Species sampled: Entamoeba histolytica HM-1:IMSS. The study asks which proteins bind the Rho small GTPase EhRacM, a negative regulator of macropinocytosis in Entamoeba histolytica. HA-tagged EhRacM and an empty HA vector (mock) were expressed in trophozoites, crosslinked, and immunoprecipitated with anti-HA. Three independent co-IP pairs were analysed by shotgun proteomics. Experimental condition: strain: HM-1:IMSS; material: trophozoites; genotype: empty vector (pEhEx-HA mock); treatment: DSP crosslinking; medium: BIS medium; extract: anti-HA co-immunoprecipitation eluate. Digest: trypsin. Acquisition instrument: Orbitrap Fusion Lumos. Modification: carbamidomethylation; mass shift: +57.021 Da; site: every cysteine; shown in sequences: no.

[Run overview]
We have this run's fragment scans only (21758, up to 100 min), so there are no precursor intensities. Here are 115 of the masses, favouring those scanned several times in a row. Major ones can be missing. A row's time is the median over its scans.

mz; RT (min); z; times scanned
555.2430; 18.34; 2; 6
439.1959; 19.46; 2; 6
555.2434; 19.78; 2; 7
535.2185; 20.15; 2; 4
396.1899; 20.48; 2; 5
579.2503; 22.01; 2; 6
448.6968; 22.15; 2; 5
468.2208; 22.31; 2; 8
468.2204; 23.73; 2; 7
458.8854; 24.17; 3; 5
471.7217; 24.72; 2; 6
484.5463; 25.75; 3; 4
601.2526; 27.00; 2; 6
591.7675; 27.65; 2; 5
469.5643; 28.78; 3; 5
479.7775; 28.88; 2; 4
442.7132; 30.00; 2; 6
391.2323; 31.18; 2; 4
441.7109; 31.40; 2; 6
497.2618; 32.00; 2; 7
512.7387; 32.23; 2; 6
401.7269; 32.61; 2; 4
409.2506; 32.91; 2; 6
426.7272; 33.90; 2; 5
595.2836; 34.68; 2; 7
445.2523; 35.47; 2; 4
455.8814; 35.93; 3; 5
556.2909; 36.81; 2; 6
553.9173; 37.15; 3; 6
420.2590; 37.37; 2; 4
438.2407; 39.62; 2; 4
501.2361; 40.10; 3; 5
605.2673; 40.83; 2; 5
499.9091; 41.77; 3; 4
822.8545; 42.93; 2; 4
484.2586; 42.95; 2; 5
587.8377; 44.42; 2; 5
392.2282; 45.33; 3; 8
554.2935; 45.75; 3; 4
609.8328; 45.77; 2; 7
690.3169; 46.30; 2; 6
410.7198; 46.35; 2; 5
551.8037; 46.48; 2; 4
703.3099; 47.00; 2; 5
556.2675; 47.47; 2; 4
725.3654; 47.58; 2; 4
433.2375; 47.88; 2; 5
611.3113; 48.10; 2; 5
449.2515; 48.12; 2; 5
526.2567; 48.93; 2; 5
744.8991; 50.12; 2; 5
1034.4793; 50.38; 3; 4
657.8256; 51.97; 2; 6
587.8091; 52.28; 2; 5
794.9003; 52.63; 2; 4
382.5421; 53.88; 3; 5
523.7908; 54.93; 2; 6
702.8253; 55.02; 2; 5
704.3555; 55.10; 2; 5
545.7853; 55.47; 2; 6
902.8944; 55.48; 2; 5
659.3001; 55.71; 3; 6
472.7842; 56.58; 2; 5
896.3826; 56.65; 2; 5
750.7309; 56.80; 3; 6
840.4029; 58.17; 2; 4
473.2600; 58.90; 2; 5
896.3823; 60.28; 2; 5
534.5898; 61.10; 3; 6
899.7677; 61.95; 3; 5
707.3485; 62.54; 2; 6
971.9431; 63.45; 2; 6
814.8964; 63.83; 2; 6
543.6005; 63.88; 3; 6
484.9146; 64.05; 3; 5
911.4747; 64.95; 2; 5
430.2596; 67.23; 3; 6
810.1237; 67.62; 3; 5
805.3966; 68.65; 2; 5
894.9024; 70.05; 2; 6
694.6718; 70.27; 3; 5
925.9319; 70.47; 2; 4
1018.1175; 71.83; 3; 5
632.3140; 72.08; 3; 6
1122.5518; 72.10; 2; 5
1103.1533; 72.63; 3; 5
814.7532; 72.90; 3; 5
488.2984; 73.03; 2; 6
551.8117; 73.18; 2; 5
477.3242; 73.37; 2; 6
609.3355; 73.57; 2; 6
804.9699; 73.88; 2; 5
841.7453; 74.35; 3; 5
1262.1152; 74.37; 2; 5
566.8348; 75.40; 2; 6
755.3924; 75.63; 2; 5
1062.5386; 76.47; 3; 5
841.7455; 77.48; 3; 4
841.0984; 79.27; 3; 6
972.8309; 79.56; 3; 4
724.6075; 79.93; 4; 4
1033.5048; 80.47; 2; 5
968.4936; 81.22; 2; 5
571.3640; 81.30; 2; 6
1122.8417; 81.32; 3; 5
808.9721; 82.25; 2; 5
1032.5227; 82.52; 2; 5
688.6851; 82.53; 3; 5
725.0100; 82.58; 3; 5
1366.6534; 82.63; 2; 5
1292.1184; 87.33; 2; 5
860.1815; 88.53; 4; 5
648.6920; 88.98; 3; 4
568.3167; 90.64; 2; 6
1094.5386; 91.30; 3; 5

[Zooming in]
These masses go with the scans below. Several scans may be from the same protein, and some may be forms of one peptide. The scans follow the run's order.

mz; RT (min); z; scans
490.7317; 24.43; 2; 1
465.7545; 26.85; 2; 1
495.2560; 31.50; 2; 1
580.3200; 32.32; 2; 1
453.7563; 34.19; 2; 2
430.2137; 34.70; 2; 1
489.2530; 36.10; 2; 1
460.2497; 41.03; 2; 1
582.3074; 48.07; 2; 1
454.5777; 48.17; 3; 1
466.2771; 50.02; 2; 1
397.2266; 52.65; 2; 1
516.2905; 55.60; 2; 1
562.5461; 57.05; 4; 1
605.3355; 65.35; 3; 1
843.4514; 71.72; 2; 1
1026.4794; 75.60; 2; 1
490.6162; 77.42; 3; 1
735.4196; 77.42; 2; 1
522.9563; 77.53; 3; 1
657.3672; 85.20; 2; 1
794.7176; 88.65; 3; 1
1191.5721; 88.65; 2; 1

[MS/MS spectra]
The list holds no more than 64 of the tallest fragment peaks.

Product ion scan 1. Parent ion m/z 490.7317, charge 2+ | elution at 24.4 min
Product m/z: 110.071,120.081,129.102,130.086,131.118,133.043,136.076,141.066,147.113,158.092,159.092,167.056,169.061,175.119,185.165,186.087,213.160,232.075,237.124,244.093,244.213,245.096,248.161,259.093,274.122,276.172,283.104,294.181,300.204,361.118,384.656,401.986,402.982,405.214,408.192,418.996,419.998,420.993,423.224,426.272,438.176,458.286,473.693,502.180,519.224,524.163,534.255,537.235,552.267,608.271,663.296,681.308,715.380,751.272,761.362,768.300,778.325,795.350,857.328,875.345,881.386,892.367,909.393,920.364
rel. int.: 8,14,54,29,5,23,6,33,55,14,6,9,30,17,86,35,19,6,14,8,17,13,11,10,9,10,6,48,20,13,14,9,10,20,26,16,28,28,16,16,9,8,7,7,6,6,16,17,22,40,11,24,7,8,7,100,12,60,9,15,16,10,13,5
What each peak is:
- y1, 147.11
- y2, 248.16
- y3, 408.19
- y4, 537.24
- y5, 608.27
- y6, 768.30
- y6++, 384.66
- y7, 881.39
- b2, 213.16
- y1-H2O, 129.10
- y1-NH3, 130.09
- y4-H2O, 519.22
- y6-NH3, 751.27
- a2, 185.17
- internal CAE, 361.12
- C(cam) immonium, 133.04
Candidate sequences:
1. VLCAECTK, probability 99%
From: Rho guanine nucleotide exchange factor, putative (EHI_021230, C4M038)

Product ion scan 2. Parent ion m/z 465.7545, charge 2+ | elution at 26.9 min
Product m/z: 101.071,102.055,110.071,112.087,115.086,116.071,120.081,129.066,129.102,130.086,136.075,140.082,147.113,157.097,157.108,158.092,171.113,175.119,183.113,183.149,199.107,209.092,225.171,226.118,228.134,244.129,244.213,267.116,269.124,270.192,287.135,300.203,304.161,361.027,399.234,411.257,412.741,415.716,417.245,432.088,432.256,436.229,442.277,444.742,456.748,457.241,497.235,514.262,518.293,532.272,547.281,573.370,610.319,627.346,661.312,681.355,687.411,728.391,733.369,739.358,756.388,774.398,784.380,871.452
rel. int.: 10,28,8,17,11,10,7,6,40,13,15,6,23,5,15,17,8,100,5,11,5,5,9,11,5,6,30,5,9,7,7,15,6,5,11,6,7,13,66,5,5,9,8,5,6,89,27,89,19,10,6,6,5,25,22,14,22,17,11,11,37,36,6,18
What each peak is:
- y1, 175.12
- y2, 304.16
- y3, 417.25
- y4, 532.27
- y5, 661.31
- y6, 774.40
- b2, 270.19
- b3, 399.23
- b4, 514.26
- b5, 627.35
- b6, 756.39
- y1-H2O, 157.11
- y1-NH3, 158.09
- y2-NH3, 287.14
- b4-NH3, 497.24
- b5-NH3, 610.32
- b6-NH3, 739.36
- a6, 728.39
- p-H2O++, 456.75
- p-NH3++, 457.24
- E immonium, 102.06
- R-NH3 immonium, 112.09
Candidate sequences:
1. RIEDIER, probability 99%
From: Axoneme-associated protein mst101 (EHI_110740, C4LUC1)

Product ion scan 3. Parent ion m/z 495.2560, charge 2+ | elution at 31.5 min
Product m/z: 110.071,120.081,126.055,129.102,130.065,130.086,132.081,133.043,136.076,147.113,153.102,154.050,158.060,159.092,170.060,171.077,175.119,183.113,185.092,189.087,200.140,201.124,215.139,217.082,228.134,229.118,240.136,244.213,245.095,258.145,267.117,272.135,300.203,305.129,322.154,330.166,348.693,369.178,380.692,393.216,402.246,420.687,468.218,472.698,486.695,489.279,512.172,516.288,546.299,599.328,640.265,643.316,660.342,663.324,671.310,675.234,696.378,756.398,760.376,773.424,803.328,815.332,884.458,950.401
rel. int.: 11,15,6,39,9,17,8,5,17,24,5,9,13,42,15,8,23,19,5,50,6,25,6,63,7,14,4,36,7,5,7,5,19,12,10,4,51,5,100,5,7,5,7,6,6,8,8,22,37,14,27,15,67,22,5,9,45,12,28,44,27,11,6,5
What each peak is:
- y1, 175.12
- y3, 402.25
- y4, 489.28
- y5, 546.30
- y6, 660.34
- y7, 773.42
- b2, 217.08
- b3, 330.17
- y2-NH3, 272.14
- y6-NH3, 643.32
- y7-NH3, 756.40
- y8-H2O, 884.46
- a2, 189.09
- internal GSL-H2O, 240.14
- internal GSL, 258.15
Candidate sequences:
1. SELNGSLNR, probability 99%
From: Axoneme-associated protein mst101 (EHI_110740, C4LUC1)

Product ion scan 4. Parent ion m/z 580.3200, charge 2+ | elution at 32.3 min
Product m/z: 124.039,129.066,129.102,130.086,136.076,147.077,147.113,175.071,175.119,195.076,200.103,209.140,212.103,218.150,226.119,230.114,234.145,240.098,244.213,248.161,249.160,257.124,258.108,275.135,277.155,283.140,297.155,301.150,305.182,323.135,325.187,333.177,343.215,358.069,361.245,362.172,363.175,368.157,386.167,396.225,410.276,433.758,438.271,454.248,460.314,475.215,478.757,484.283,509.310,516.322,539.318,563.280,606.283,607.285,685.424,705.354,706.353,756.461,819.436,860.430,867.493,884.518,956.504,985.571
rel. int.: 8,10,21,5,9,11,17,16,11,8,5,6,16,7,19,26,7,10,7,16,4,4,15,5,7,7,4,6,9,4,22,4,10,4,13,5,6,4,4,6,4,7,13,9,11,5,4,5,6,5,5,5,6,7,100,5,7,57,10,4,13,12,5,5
What each peak is:
- y1, 147.11
- y2, 248.16
- y3, 361.25
- y4, 460.31
- y6, 685.42
- y6++, 343.22
- y7, 756.46
- y8, 884.52
- y9, 985.57
- b2, 175.07
- b5, 475.22
- y1-H2O, 129.10
- y1-NH3, 130.09
- y8-NH3, 867.49
- y8-H2O++, 433.76
- y9-H2O++, 484.28
- b3-H2O, 258.11
- b4-H2O, 386.17
- a2, 147.08
- internal QA, 200.10
- internal TQ-H2O, 212.10
- internal PQ, 226.12
- internal TQ, 230.11
- internal TQA-H2O, 283.14
- internal QAP, 297.16
- internal TQA, 301.15
- internal PQV, 325.19
- internal APQV, 396.23
- internal PQVI, 438.27
- internal PQVIT, 539.32
Candidate sequences:
1. SSTQAPQVITK, probability 99%
From: Axoneme-associated protein mst101 (EHI_110740, C4LUC1)

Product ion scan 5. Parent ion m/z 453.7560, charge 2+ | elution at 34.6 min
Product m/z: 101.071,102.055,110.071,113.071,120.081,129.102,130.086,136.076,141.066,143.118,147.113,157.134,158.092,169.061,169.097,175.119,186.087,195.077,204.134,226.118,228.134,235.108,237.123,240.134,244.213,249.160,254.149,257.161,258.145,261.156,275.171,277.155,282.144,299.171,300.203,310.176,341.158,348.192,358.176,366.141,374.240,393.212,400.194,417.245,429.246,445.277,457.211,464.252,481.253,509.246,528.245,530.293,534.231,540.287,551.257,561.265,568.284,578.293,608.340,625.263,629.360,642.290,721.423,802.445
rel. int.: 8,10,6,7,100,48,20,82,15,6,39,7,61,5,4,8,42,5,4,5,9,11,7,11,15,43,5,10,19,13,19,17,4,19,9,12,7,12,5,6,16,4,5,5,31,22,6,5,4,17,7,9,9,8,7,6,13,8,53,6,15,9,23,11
What each peak is:
- y1, 147.11
- y2, 275.17
- y3, 374.24
- y4, 445.28
- y5, 608.34
- y6, 721.42
- b2, 186.09
- b3, 299.17
- y1-H2O, 129.10
- y1-NH3, 130.09
- y2-H2O, 257.16
- y2-NH3, 258.15
- b2-NH3, 169.06
- b3-NH3, 282.14
- a2, 158.09
- internal VQ, 228.13
- internal YA, 235.11
- internal IY-CO, 249.16
- internal IY, 277.16
- internal AIY, 348.19
- Q immonium, 101.07
- Y immonium, 136.08
Candidate sequences:
1. NAIYAVQK, probability 99%
From: V-type proton ATPase subunit H (EHI_068750, C4LU65)
Another precursor seems to contribute: NERPAFNAM(+15.99)YK/3 at m/z 452.88, with y2 310.18, b3 400.19, y3 457.21, y4 528.25, b5 568.28, y5 642.29

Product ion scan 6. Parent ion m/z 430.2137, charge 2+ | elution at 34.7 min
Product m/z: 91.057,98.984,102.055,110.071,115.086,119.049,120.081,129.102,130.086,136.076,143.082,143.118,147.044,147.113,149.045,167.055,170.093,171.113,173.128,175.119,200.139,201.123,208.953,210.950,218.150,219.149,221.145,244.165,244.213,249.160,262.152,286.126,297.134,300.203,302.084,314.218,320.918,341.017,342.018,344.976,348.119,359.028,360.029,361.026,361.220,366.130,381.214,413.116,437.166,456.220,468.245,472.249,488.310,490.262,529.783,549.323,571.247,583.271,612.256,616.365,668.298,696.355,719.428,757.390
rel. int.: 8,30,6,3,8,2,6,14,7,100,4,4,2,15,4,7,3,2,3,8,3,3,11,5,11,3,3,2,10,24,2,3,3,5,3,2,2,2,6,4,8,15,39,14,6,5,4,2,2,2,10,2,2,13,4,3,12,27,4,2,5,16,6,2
What each peak is:
- y1, 147.11
- y2, 218.15
- y3, 381.21
- y4, 468.25
- y5, 583.27
- y6, 696.36
- y1-H2O, 129.10
- y1-NH3, 130.09
- y2-H2O, 200.14
- y2-NH3, 201.12
- a2, 249.16
- internal DSY-H2O, 348.12
- internal DSY, 366.13
- internal DSYA, 437.17
- Y immonium, 136.08
Candidate sequences:
1. YLDSYAK, probability 99%
From: Rho guanine nucleotide exchange factor, putative (EHI_021230, C4M038)

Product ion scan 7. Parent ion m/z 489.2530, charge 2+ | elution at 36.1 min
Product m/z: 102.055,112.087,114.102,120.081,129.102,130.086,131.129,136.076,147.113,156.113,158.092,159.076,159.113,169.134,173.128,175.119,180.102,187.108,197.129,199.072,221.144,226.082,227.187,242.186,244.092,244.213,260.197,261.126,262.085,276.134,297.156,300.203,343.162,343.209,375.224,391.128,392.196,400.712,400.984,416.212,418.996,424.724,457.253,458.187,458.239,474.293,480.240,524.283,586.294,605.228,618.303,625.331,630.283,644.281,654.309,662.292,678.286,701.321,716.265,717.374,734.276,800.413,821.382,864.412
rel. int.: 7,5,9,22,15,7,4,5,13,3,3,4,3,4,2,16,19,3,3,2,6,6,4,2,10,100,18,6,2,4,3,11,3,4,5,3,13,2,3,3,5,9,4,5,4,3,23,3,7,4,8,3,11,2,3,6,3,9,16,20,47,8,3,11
What each peak is:
- y1, 147.11
- y2, 260.20
- y3, 375.22
- y4, 474.29
- y6, 717.37
- y7, 864.41
- b2, 261.13
- y1-H2O, 129.10
- y1-NH3, 130.09
- y2-H2O, 242.19
- y7-CH4SO, 800.41
- b2-CH4SO, 197.13
- b6-CH4SO, 654.31
- p-CH4SO++, 457.25
- E immonium, 102.06
Candidate sequences:
1. IM(+15.99)NEVDLK, probability 95%
From: V-type proton ATPase subunit H (EHI_068750, C4LU65)

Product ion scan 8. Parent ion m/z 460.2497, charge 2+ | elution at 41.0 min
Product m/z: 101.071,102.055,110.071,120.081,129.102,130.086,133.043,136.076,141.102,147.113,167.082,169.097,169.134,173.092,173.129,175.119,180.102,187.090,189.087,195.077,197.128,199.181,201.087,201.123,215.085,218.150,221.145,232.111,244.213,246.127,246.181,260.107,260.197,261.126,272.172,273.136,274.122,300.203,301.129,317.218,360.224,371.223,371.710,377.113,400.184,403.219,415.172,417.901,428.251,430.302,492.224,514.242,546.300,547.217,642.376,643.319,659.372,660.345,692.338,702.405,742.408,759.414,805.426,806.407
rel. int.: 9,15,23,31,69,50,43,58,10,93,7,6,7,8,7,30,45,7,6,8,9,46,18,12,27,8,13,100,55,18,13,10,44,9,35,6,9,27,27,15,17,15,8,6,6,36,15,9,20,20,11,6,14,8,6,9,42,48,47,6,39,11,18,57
What each peak is:
- y1, 147.11
- y2, 260.20
- y3, 317.22
- y4, 430.30
- y6, 659.37
- y7, 806.41
- b2, 261.13
- y1-H2O, 129.10
- y1-NH3, 130.09
- y7-CH4SO, 742.41
- b2-CH4SO, 197.13
- p-CH4SO++, 428.25
- internal M(+15.99)ND, 377.11
- internal NDLG, 400.18
Candidate sequences:
1. IM(+15.99)NDLGIK, probability 99%
From: V-type proton ATPase subunit H (EHI_068750, C4LU65)
Another precursor seems to contribute: CVNWNVK/2 at m/z 460.23, with y2 246.18, b2 260.11, y3 360.22, y4 546.30, y5 660.35, y6 759.41

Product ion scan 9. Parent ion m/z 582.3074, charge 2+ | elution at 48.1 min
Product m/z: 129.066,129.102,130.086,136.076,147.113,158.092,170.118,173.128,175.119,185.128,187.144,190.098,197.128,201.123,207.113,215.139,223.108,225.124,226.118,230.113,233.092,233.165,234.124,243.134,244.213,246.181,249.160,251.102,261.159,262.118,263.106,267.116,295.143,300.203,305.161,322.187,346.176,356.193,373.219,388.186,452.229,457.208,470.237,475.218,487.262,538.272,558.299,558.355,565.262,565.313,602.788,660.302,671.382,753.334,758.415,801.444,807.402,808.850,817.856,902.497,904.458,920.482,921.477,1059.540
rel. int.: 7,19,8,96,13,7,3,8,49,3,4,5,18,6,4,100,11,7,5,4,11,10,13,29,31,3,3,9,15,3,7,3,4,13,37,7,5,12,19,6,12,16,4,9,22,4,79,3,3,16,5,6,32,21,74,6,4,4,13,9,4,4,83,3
What each peak is:
- y1, 175.12
- y3, 373.22
- y4, 487.26
- y5, 558.30
- y6, 671.38
- y7, 758.42
- y8, 921.48
- b2, 243.13
- y1-NH3, 158.09
- y3-NH3, 356.19
- y4-NH3, 470.24
- y8-NH3, 904.46
- b2-H2O, 225.12
- b3-H2O, 388.19
- b4-H2O, 475.22
- a2, 215.14
- internal SI-CO, 173.13
- internal IA, 185.13
- internal SI, 201.12
- internal YS-CO, 223.11
- internal YS-H2O, 233.09
- internal YS, 251.10
- Y immonium, 136.08
Candidate sequences:
1. EIYSIANPTR, probability 99%
From: V-type proton ATPase subunit H (EHI_068750, C4LU65)

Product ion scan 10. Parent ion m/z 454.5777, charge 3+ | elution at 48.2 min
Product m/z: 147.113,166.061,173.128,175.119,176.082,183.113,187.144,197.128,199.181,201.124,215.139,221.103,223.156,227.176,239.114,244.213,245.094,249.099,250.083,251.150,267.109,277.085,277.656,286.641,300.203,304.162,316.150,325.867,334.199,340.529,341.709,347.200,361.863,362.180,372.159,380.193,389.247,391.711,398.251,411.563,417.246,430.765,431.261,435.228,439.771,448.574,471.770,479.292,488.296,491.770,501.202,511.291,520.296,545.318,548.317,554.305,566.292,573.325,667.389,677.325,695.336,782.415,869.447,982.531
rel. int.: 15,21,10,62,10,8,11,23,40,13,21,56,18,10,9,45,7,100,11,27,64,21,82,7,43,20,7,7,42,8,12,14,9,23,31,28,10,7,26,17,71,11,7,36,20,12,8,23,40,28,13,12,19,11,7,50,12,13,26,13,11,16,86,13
What each peak is:
- y1, 175.12
- y2, 304.16
- y3, 417.25
- y4, 554.31
- y4++, 277.66
- y5, 667.39
- y5++, 334.20
- y6, 782.42
- y6++, 391.71
- y7, 869.45
- y7++, 435.23
- y8, 982.53
- y8++, 491.77
- y9++, 548.32
- y10+++, 411.56
- b2, 267.11
- b3, 380.19
- b6, 695.34
- b2-H2O, 249.10
- b3-H2O, 362.18
- b6-H2O, 677.33
- a2, 239.11
- p-H2O+++, 448.57
- internal IS-CO, 173.13
- internal IS-H2O, 183.11
- internal II-CO, 199.18
- internal IS, 201.12
- internal HI-CO, 223.16
- internal II, 227.18
- internal HI, 251.15
- internal ISD, 316.15
Candidate sequences:
1. EHIISDLHLER, probability 99%
From: Axoneme-associated protein mst101 (EHI_110740, C4LUC1)

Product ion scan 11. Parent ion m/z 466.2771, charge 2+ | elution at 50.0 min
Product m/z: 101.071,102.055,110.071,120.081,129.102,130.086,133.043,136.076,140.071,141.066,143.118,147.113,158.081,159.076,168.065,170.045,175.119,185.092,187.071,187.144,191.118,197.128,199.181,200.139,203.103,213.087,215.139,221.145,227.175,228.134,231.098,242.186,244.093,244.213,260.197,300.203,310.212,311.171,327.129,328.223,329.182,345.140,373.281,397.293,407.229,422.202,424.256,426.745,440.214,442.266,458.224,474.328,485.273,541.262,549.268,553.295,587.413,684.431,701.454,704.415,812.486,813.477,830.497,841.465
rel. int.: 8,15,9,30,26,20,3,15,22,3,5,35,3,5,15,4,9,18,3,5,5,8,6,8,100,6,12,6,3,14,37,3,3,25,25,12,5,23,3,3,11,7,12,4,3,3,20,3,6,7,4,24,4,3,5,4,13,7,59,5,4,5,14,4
What each peak is:
- y1, 147.11
- y2, 260.20
- y3, 373.28
- y4, 474.33
- y5, 587.41
- y6, 701.45
- y7, 830.50
- b2, 231.10
- b3, 345.14
- b4, 458.22
- y1-H2O, 129.10
- y1-NH3, 130.09
- y2-H2O, 242.19
- y6-NH3, 684.43
- y7-H2O, 812.49
- y7-NH3, 813.48
- b2-H2O, 213.09
- b3-H2O, 327.13
- b4-H2O, 440.21
- b5-H2O, 541.26
- a2, 203.10
- internal LT-CO, 187.14
- internal LT-H2O, 197.13
- internal IL-CO, 199.18
- internal NL-CO, 200.14
- internal LT, 215.14
- internal IL, 227.18
- internal NL, 228.13
- internal EN, 244.09
- internal LTI-H2O, 310.21
- internal NLT-H2O, 311.17
- internal LTI, 328.22
- internal NLT, 329.18
- internal NLTI, 442.27
- E immonium, 102.06
Candidate sequences:
1. TENLTILK, probability 99%
From: V-type proton ATPase subunit H (EHI_068750, C4LU65)

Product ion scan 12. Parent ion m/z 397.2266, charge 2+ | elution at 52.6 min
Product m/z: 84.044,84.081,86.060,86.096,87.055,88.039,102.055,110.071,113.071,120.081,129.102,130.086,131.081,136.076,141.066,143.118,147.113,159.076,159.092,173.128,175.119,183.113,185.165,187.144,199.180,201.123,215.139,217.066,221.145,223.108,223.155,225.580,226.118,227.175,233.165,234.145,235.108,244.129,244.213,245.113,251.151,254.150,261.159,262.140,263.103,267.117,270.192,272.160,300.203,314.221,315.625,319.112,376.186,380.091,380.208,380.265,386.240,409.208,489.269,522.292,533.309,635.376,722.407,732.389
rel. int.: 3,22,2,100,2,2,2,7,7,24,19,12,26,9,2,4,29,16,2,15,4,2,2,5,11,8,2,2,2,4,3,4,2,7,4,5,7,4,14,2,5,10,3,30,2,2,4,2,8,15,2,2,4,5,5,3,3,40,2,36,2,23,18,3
What each peak is:
- y1, 147.11
- y2, 262.14
- y3, 409.21
- y4, 522.29
- y5, 635.38
- y6, 722.41
- b2, 159.08
- b3, 272.16
- y1-H2O, 129.10
- y1-NH3, 130.09
- y2-H2O, 244.13
- y2-NH3, 245.11
- b2-H2O, 141.07
- b3-H2O, 254.15
- a2, 131.08
- internal SL-CO, 173.13
- internal SL-H2O, 183.11
- internal LL-CO, 199.18
- internal SL, 201.12
- internal LL, 227.18
- internal LF-CO, 233.17
- internal FD-CO, 235.11
- internal LF, 261.16
- internal FD, 263.10
- internal LFD, 376.19
- internal LLFD, 489.27
- K-NH3 immonium, 84.08
- L/I immonium, 86.10
- D immonium, 88.04
- F immonium, 120.08
Candidate sequences:
1. ASLLFDK, probability 99%
From: Rho guanine nucleotide exchange factor, putative (EHI_021230, C4M038)

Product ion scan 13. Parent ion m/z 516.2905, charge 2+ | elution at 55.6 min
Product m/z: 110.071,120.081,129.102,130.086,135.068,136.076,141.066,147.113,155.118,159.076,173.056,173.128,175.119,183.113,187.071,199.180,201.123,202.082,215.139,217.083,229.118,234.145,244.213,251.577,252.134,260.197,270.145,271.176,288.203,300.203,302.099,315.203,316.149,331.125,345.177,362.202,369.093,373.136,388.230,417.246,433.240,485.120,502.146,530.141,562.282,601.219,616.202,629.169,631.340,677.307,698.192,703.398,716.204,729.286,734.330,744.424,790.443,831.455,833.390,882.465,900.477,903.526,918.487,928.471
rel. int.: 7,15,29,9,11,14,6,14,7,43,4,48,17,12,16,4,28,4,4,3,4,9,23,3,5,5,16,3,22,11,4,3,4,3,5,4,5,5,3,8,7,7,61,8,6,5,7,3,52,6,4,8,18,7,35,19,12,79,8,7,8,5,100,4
What each peak is:
- y1, 175.12
- y2, 288.20
- y3, 417.25
- y5, 631.34
- y6, 744.42
- y7, 831.46
- y8, 918.49
- b2, 201.12
- y2-NH3, 271.18
- y8-H2O, 900.48
- b2-H2O, 183.11
- b3-H2O, 270.15
- a2, 173.13
- internal LD, 229.12
- internal SLD, 316.15
Candidate sequences:
1. ISSLDVELR, probability 99%
From: Axoneme-associated protein mst101 (EHI_110740, C4LUC1)

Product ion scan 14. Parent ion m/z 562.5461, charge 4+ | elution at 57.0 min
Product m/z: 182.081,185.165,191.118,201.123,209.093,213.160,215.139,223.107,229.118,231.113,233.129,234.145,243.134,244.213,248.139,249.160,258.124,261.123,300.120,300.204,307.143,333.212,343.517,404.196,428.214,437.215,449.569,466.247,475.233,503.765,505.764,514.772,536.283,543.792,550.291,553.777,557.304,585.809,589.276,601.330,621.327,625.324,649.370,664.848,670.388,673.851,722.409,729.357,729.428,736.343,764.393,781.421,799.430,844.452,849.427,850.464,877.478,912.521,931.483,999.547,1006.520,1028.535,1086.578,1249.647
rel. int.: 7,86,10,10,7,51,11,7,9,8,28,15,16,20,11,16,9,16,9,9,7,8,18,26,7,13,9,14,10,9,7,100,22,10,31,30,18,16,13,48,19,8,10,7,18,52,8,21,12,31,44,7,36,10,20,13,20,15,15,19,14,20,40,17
What each peak is:
- y5, 601.33
- y6, 729.43
- y7, 844.45
- y8, 931.48
- y8++, 466.25
- y9, 1028.54
- y9++, 514.77
- y9+++, 343.52
- y10++, 550.29
- y11++, 585.81
- y12++, 621.33
- b2, 229.12
- b4, 437.22
- b5, 536.28
- b6, 649.37
- b7, 764.39
- b8, 877.48
- b9, 1006.52
- b9++, 503.77
- y9-H2O++, 505.76
- a2, 201.12
- internal PSD, 300.12
- internal PSDK, 428.21
Candidate sequences:
1. IDHAVLDLEAAAPSDKPEISR, probability 99%
From: Axoneme-associated protein mst101 (EHI_110740, C4LUC1)
Another precursor seems to contribute: VLEPYSSIELSHVSK/3 at m/z 563.30, with b2 213.16, y2 234.15, y3 333.21, y5 557.30, y6 670.39, y7 799.43, y9 999.55, y10 1086.58, y11 1249.65

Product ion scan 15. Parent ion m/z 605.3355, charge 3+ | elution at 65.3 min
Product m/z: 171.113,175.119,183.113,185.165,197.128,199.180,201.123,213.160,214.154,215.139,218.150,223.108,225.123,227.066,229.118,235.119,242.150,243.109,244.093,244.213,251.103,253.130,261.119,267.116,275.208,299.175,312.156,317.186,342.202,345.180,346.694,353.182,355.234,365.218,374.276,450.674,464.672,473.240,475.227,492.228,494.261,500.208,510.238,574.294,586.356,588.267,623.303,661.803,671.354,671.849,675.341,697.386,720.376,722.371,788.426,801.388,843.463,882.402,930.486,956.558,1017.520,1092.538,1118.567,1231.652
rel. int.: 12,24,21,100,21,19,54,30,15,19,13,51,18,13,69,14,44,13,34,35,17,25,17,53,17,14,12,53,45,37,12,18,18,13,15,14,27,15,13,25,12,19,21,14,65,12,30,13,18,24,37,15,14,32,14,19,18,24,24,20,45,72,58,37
What each peak is:
- y2, 275.21
- y3, 374.28
- y5, 586.36
- y7, 843.46
- y8, 930.49
- y9, 1017.52
- y10, 1118.57
- y11, 1231.65
- b2, 229.12
- b3, 342.20
- y6-NH3, 697.39
- y12-H2O++, 671.35
- y12-NH3++, 671.85
- a2, 201.12
- internal PDV, 312.16
- internal LLQ, 355.23
Candidate sequences:
1. LDLLQLTSSEQPDVKK, probability 99%
From: V-type proton ATPase subunit H (EHI_068750, C4LU65)

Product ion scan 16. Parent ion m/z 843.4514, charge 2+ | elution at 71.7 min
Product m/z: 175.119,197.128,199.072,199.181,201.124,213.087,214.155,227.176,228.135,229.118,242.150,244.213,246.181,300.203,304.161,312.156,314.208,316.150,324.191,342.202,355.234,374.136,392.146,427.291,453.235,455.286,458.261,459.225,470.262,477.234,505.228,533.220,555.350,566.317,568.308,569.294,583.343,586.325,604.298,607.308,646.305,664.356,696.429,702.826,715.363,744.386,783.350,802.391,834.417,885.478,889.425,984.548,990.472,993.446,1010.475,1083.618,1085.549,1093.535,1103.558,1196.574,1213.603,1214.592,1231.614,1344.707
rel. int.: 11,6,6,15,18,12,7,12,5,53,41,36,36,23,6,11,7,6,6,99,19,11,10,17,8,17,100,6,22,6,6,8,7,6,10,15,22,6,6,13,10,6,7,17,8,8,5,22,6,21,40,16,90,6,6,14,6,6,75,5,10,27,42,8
Compared with scan 15, this peptide measures about 128.10 Da lighter. The peaks in common include that scan's b2 and b3. Shifted by that mass: scan 15's y3 to 246.18 (y2 here), y5 to 458.26 (y4 here), y7 to 715.36 (y6 here), y8 to 802.39 (y7 here), y9 to 889.43 (y8 here).
What each peak is:
- y2, 246.18
- y4, 458.26
- y5, 586.33
- y6, 715.36
- y7, 802.39
- y8, 889.43
- y9, 990.47
- y10, 1103.56
- y11, 1231.61
- y12, 1344.71
- b2, 229.12
- b3, 342.20
- b4, 455.29
- b5, 583.34
- b6, 696.43
- y5-H2O, 568.31
- y5-NH3, 569.29
- y10-H2O, 1085.55
- y11-H2O, 1213.60
- y11-NH3, 1214.59
- y11-H2O++, 607.31
- b3-H2O, 324.19
- b5-NH3, 566.32
- a2, 201.12
- a3, 314.21
- a4, 427.29
- a5, 555.35
- internal LL-CO, 199.18
- internal PD, 213.09
- internal LQ-CO, 214.16
- internal LL, 227.18
- internal LQ, 242.15
- internal PDV, 312.16
- internal LLQ, 355.23
- internal DLLQ, 470.26
Candidate sequences:
1. LDLLQLTSSEQPDVK, probability 99%
From: V-type proton ATPase subunit H (EHI_068750, C4LU65)
Another precursor seems to contribute: EFDIVVVGGGPSGLAAAK/2 at m/z 843.96, with b3 392.15, b4 505.23, b5 604.30, y11 885.48, y12 984.55, y13 1083.62

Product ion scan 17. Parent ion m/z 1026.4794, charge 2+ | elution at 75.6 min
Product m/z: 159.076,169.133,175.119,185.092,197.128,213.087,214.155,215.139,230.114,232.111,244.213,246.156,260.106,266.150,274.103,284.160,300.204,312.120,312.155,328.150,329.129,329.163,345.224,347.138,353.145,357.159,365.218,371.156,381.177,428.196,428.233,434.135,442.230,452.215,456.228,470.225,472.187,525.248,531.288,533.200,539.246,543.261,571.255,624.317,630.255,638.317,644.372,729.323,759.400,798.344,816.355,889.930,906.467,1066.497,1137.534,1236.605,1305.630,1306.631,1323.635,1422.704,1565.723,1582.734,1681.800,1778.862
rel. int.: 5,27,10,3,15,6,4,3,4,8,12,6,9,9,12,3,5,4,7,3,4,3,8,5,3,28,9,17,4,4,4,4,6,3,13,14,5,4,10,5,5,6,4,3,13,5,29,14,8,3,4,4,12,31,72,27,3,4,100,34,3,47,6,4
What each peak is:
- y1, 175.12
- y2, 246.16
- y3, 345.22
- y5, 531.29
- y6, 644.37
- y7, 759.40
- y8, 906.47
- y9, 1066.50
- y10, 1137.53
- y11, 1236.61
- y12, 1323.64
- y13, 1422.70
- y14, 1582.73
- y15, 1681.80
- y16, 1778.86
- y16++, 889.93
- b2, 159.08
- b3, 274.10
- b4, 371.16
- b5, 470.23
- b6, 630.26
- b7, 729.32
- b8, 816.36
- y12-H2O, 1305.63
- b4-H2O, 353.15
- b5-H2O, 452.22
- b8-H2O, 798.34
- a5, 442.23
- internal PV-CO, 169.13
- internal DP-CO, 185.09
- internal PV, 197.13
- internal DP, 213.09
- internal VC-CO, 232.11
- internal VC, 260.11
- internal DPV, 312.16
- internal CVS-H2O, 329.13
- internal CVS, 347.14
- internal PVC, 357.16
- internal PVCV, 456.23
- internal DPVC, 472.19
- internal PVCVS, 543.26
- y12-H2O isotope, 1306.63
Candidate sequences:
1. SADPVCVSVACFDLGEVAR, probability 99%
From: V-type proton ATPase subunit H (EHI_068750, C4LU65)

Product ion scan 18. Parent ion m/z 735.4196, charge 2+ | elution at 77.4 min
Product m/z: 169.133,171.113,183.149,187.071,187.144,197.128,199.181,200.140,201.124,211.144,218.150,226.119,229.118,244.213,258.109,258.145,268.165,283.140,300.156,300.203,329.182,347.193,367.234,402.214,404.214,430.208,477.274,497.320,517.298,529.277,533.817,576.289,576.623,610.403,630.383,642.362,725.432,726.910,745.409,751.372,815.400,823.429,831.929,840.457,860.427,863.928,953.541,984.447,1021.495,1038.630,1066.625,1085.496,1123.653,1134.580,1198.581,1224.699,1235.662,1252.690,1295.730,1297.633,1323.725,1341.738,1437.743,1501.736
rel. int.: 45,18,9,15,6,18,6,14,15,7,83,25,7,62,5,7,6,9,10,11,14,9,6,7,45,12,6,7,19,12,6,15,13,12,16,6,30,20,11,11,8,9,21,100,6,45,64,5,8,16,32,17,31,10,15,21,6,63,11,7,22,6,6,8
What each peak is:
- y2, 218.15
- y3, 347.19
- y4, 404.21
- y5, 517.30
- y6, 630.38
- y7, 745.41
- b4, 497.32
- b5, 610.40
- b6, 725.43
- b7, 840.46
- b8, 953.54
- b8++, 477.27
- b9, 1066.63
- b9++, 533.82
- b10, 1123.65
- b11, 1252.69
- b12, 1323.73
- y2-H2O, 200.14
- y2-NH3, 201.12
- y3-H2O, 329.18
- y12-H2O, 1295.73
- b7-NH3, 823.43
- b11-NH3, 1235.66
- a9, 1038.63
- a11, 1224.70
- p-NH3++, 726.91
- internal LG, 171.11
- internal GE, 187.07
- internal ID, 229.12
- internal GEA, 258.11
- internal LGE, 300.16
Candidate sequences:
1. RLNIIDDILGEAK, probability 99%
From: Axoneme-associated protein mst101 (EHI_110740, C4LUC1)

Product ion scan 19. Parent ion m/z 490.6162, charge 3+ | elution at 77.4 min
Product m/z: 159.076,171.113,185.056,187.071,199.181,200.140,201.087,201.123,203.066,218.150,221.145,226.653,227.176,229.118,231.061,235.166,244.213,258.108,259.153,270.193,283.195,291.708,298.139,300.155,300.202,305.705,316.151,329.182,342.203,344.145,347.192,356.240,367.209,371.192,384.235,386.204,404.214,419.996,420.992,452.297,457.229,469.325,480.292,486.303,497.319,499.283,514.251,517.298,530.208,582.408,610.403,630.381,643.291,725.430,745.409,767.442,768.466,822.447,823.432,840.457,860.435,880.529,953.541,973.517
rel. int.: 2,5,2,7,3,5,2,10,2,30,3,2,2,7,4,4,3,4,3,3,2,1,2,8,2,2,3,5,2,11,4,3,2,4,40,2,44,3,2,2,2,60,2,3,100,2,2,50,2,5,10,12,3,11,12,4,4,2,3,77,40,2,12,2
Same neutral mass as scan 18, in a different charge state and at about the same time. The peaks in common include scan 18's b7, b8, y2, y3, y4, y5, y6 and y7.
What each peak is:
- y2, 218.15
- y3, 347.19
- y4, 404.21
- y5, 517.30
- y5++, 259.15
- y6, 630.38
- y7, 745.41
- y8, 860.44
- y9, 973.52
- b2, 270.19
- b3, 384.24
- b4, 497.32
- b5, 610.40
- b5++, 305.71
- b6, 725.43
- b7, 840.46
- b8, 953.54
- y2-H2O, 200.14
- y2-NH3, 201.12
- y3-H2O, 329.18
- y4-H2O, 386.20
- y5-H2O, 499.28
- b3-NH3, 367.21
- b4-NH3, 480.29
- b7-H2O, 822.45
- b7-NH3, 823.43
- a3, 356.24
- a4, 469.33
- a5, 582.41
- internal GE-CO, 159.08
- internal LG, 171.11
- internal GE, 187.07
- internal II-CO, 199.18
- internal EA, 201.09
- internal DD-CO, 203.07
- internal II, 227.18
- internal ID, 229.12
- internal DD, 231.06
- internal GEA, 258.11
- internal LGE, 300.16
- internal IID, 342.20
- internal IDD, 344.15
- internal LGEA, 371.19
- internal IIDD, 457.23
Candidate sequences:
1. RLNIIDDILGEAK, probability 99%
From: Axoneme-associated protein mst101 (EHI_110740, C4LUC1)

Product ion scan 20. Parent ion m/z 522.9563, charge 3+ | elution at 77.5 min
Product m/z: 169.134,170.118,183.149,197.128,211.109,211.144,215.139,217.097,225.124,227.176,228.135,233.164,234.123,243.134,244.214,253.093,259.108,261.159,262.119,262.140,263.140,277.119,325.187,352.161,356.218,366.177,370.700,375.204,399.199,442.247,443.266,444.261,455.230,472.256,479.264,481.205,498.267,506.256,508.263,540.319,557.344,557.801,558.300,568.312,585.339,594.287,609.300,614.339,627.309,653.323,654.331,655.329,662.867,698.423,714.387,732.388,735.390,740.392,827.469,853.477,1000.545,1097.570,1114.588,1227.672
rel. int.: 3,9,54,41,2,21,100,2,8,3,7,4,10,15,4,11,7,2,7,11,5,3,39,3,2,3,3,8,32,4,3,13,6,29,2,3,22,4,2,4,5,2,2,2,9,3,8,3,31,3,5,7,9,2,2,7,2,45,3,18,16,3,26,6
What each peak is:
- y2, 262.14
- y3, 399.20
- y4, 498.27
- y5, 627.31
- y6, 740.39
- y6++, 370.70
- y7, 853.48
- y8, 1000.55
- y9, 1114.59
- y9++, 557.80
- y10, 1227.67
- y10++, 614.34
- y11++, 662.87
- y11+++, 442.25
- b2, 243.13
- b6, 714.39
- b7, 827.47
- y5-H2O, 609.30
- y9-NH3, 1097.57
- b2-H2O, 225.12
- a2, 215.14
- internal IP-CO, 183.15
- internal IP, 211.14
- internal LL, 227.18
- internal LN, 228.14
- internal FL-CO, 233.16
- internal NF-CO, 234.12
- internal HD, 253.09
- internal FL, 261.16
- internal NF, 262.12
- internal PLN, 325.19
- internal VHD, 352.16
- internal LLE, 356.22
- internal EVH, 366.18
- internal LNF, 375.20
- internal PLNF, 472.26
- internal LEVH, 479.26
- internal EVHD, 481.21
- internal PLNFL, 585.34
- internal PLNFLL, 698.42
- y9++ isotope, 558.30
Candidate sequences:
1. EIPLNFLLEVHDK, probability 99%
From: V-type proton ATPase subunit H (EHI_068750, C4LU65)

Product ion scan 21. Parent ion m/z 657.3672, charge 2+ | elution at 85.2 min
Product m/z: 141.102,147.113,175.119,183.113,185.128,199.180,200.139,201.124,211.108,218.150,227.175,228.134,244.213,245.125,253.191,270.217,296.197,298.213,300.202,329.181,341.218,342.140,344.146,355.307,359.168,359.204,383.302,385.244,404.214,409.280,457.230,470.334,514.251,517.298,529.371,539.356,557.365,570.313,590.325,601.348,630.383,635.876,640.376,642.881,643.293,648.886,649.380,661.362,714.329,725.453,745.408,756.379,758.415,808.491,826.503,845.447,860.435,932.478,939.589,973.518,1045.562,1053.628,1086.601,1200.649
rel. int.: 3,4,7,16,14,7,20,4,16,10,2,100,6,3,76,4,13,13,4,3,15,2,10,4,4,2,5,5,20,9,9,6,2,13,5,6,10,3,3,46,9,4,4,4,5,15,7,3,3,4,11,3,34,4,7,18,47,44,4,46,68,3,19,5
Compared with scan 18, this peptide measures about 156.10 Da lighter. Shared peaks include scan 18's y2, y4, y5, y6 and y7. Shifted by that mass: scan 18's b4 to 341.22 (b3 here).
What each peak is:
- y1, 147.11
- y2, 218.15
- y4, 404.21
- y5, 517.30
- y6, 630.38
- y7, 745.41
- y8, 860.44
- y9, 973.52
- y10, 1086.60
- y11, 1200.65
- b2, 228.13
- b3, 341.22
- y2-NH3, 201.12
- y3-H2O, 329.18
- b2-NH3, 211.11
- a2, 200.14
- internal IDD, 344.15
- internal IIDD, 457.23
Candidate sequences:
1. LNIIDDILGEAK, probability 99%
From: Axoneme-associated protein mst101 (EHI_110740, C4LUC1)

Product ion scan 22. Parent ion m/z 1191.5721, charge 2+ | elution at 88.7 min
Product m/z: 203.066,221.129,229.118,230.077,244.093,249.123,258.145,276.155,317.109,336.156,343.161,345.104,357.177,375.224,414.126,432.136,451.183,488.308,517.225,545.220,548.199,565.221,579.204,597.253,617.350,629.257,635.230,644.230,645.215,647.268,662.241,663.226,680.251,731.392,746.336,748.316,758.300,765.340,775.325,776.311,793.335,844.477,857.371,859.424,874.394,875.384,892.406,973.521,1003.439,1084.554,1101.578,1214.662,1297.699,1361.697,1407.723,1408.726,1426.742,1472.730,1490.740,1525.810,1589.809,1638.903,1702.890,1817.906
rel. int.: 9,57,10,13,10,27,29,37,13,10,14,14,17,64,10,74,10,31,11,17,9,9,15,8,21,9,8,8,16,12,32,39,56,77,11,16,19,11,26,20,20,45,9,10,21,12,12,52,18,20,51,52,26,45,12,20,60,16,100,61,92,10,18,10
What each peak is:
- y2, 276.16
- y3, 375.22
- y4, 488.31
- y5, 617.35
- y6, 731.39
- y7, 844.48
- y8, 973.52
- y9, 1101.58
- y10, 1214.66
- y11, 1361.70
- y12, 1490.74
- y13, 1589.81
- y14, 1702.89
- y15, 1817.91
- b2, 249.12
- b3, 336.16
- b4, 451.18
- b5, 565.22
- b6, 680.25
- b7, 793.34
- b8, 892.41
- y2-H2O, 258.15
- y9-NH3, 1084.55
- y11-CH4SO, 1297.70
- y12-CH4SO, 1426.74
- y12-H2O, 1472.73
- y13-CH4SO, 1525.81
- y14-CH4SO, 1638.90
- b5-NH3, 548.20
- b6-H2O, 662.24
- b6-NH3, 663.23
- b7-H2O, 775.33
- b7-NH3, 776.31
- b8-H2O, 874.39
- b8-NH3, 875.38
- b9-H2O, 1003.44
- a2, 221.13
- a7, 765.34
- internal SD, 203.07
- internal DI, 229.12
- internal DN, 230.08
- internal NE, 244.09
- internal SDN, 317.11
- internal NDI, 343.16
- internal DND, 345.10
- internal EIN, 357.18
- internal SDND, 432.14
Candidate sequences:
1. TFSDNDIVEM(+15.99)LQEINEIVEK, probability 99%
From: V-type proton ATPase subunit H (EHI_068750, C4LU65)

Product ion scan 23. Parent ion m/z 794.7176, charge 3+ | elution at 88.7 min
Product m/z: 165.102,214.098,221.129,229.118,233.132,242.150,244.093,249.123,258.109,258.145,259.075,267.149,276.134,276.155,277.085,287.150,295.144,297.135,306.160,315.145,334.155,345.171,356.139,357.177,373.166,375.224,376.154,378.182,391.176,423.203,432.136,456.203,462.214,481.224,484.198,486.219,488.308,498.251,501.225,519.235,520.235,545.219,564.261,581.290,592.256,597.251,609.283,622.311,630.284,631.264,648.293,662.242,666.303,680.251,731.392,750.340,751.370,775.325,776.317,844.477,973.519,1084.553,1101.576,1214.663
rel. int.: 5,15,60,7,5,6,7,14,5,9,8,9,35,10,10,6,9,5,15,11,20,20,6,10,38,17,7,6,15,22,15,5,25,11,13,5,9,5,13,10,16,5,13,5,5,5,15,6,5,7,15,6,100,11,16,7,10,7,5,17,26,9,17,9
The same neutral mass as scan 22, in a different charge state and at about the same time. Recurring here: scan 22's y2, y3, y4, y6, y7, y8, y9 and y10.
What each peak is:
- y2, 276.16
- y3, 375.22
- y4, 488.31
- y6, 731.39
- y7, 844.48
- y8, 973.52
- y9, 1101.58
- y10, 1214.66
- b2, 249.12
- b6, 680.25
- y2-H2O, 258.15
- y9-NH3, 1084.55
- b6-H2O, 662.24
- b7-H2O, 775.33
- b7-NH3, 776.32
- a2, 221.13
- internal EIN, 357.18
- internal VEM(+15.99), 376.15
- internal SDND, 432.14
- internal EINE, 486.22
Candidate sequences:
1. TFSDNDIVEM(+15.99)LQEINEIVEK, probability 99%
From: V-type proton ATPase subunit H (EHI_068750, C4LU65)

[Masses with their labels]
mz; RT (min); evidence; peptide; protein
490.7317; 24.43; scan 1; VLCAECTK; Rho guanine nucleotide exchange factor, putative (C4M038)
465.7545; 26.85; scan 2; RIEDIER; Axoneme-associated protein mst101 (C4LUC1)
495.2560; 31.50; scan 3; SELNGSLNR; Axoneme-associated protein mst101 (C4LUC1)
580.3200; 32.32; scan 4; SSTQAPQVITK; Axoneme-associated protein mst101 (C4LUC1)
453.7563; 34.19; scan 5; NAIYAVQK; V-type proton ATPase subunit H (C4LU65)
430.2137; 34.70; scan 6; YLDSYAK; Rho guanine nucleotide exchange factor, putative (C4M038)
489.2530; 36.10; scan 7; IM(+15.99)NEVDLK; V-type proton ATPase subunit H (C4LU65)
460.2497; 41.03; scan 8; IM(+15.99)NDLGIK; V-type proton ATPase subunit H (C4LU65)
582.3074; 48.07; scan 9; EIYSIANPTR; V-type proton ATPase subunit H (C4LU65)
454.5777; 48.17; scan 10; EHIISDLHLER; Axoneme-associated protein mst101 (C4LUC1)
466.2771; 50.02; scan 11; TENLTILK; V-type proton ATPase subunit H (C4LU65)
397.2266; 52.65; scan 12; ASLLFDK; Rho guanine nucleotide exchange factor, putative (C4M038)
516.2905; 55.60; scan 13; ISSLDVELR; Axoneme-associated protein mst101 (C4LUC1)
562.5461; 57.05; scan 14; IDHAVLDLEAAAPSDKPEISR; Axoneme-associated protein mst101 (C4LUC1)
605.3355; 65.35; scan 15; LDLLQLTSSEQPDVKK; V-type proton ATPase subunit H (C4LU65)
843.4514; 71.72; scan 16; LDLLQLTSSEQPDVK; V-type proton ATPase subunit H (C4LU65)
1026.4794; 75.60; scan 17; SADPVCVSVACFDLGEVAR; V-type proton ATPase subunit H (C4LU65)
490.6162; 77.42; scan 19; RLNIIDDILGEAK; Axoneme-associated protein mst101 (C4LUC1)
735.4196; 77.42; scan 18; RLNIIDDILGEAK; Axoneme-associated protein mst101 (C4LUC1)
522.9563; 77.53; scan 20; EIPLNFLLEVHDK; V-type proton ATPase subunit H (C4LU65)
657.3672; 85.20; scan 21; LNIIDDILGEAK; Axoneme-associated protein mst101 (C4LUC1)
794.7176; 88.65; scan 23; TFSDNDIVEM(+15.99)LQEINEIVEK; V-type proton ATPase subunit H (C4LU65)
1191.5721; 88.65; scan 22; TFSDNDIVEM(+15.99)LQEINEIVEK; V-type proton ATPase subunit H (C4LU65)

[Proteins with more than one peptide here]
- Scans 1, 6 and 12: 3 peptides of Rho guanine nucleotide exchange factor, putative (EHI_021230, C4M038). These scans cover residues 102-108, 174-180 and 363-370 of its 455 residues.
- Scans 2, 3, 4, 10, 13, 14, 18, 19 and 21: 8 peptides of Axoneme-associated protein mst101 (EHI_110740, C4LUC1). These scans cover residues 32-47, 53-73, 80-88, 109-132 and 145-155 of its 863 residues.
- Scans 5, 7, 8, 9, 11, 15, 16, 17, 20, 22 and 23: 10 peptides of V-type proton ATPase subunit H (EHI_068750, C4LU65). These scans cover residues 53-60, 121-128, 160-169, 198-210, 298-317, 375-393 and 401-432 of its 444 residues.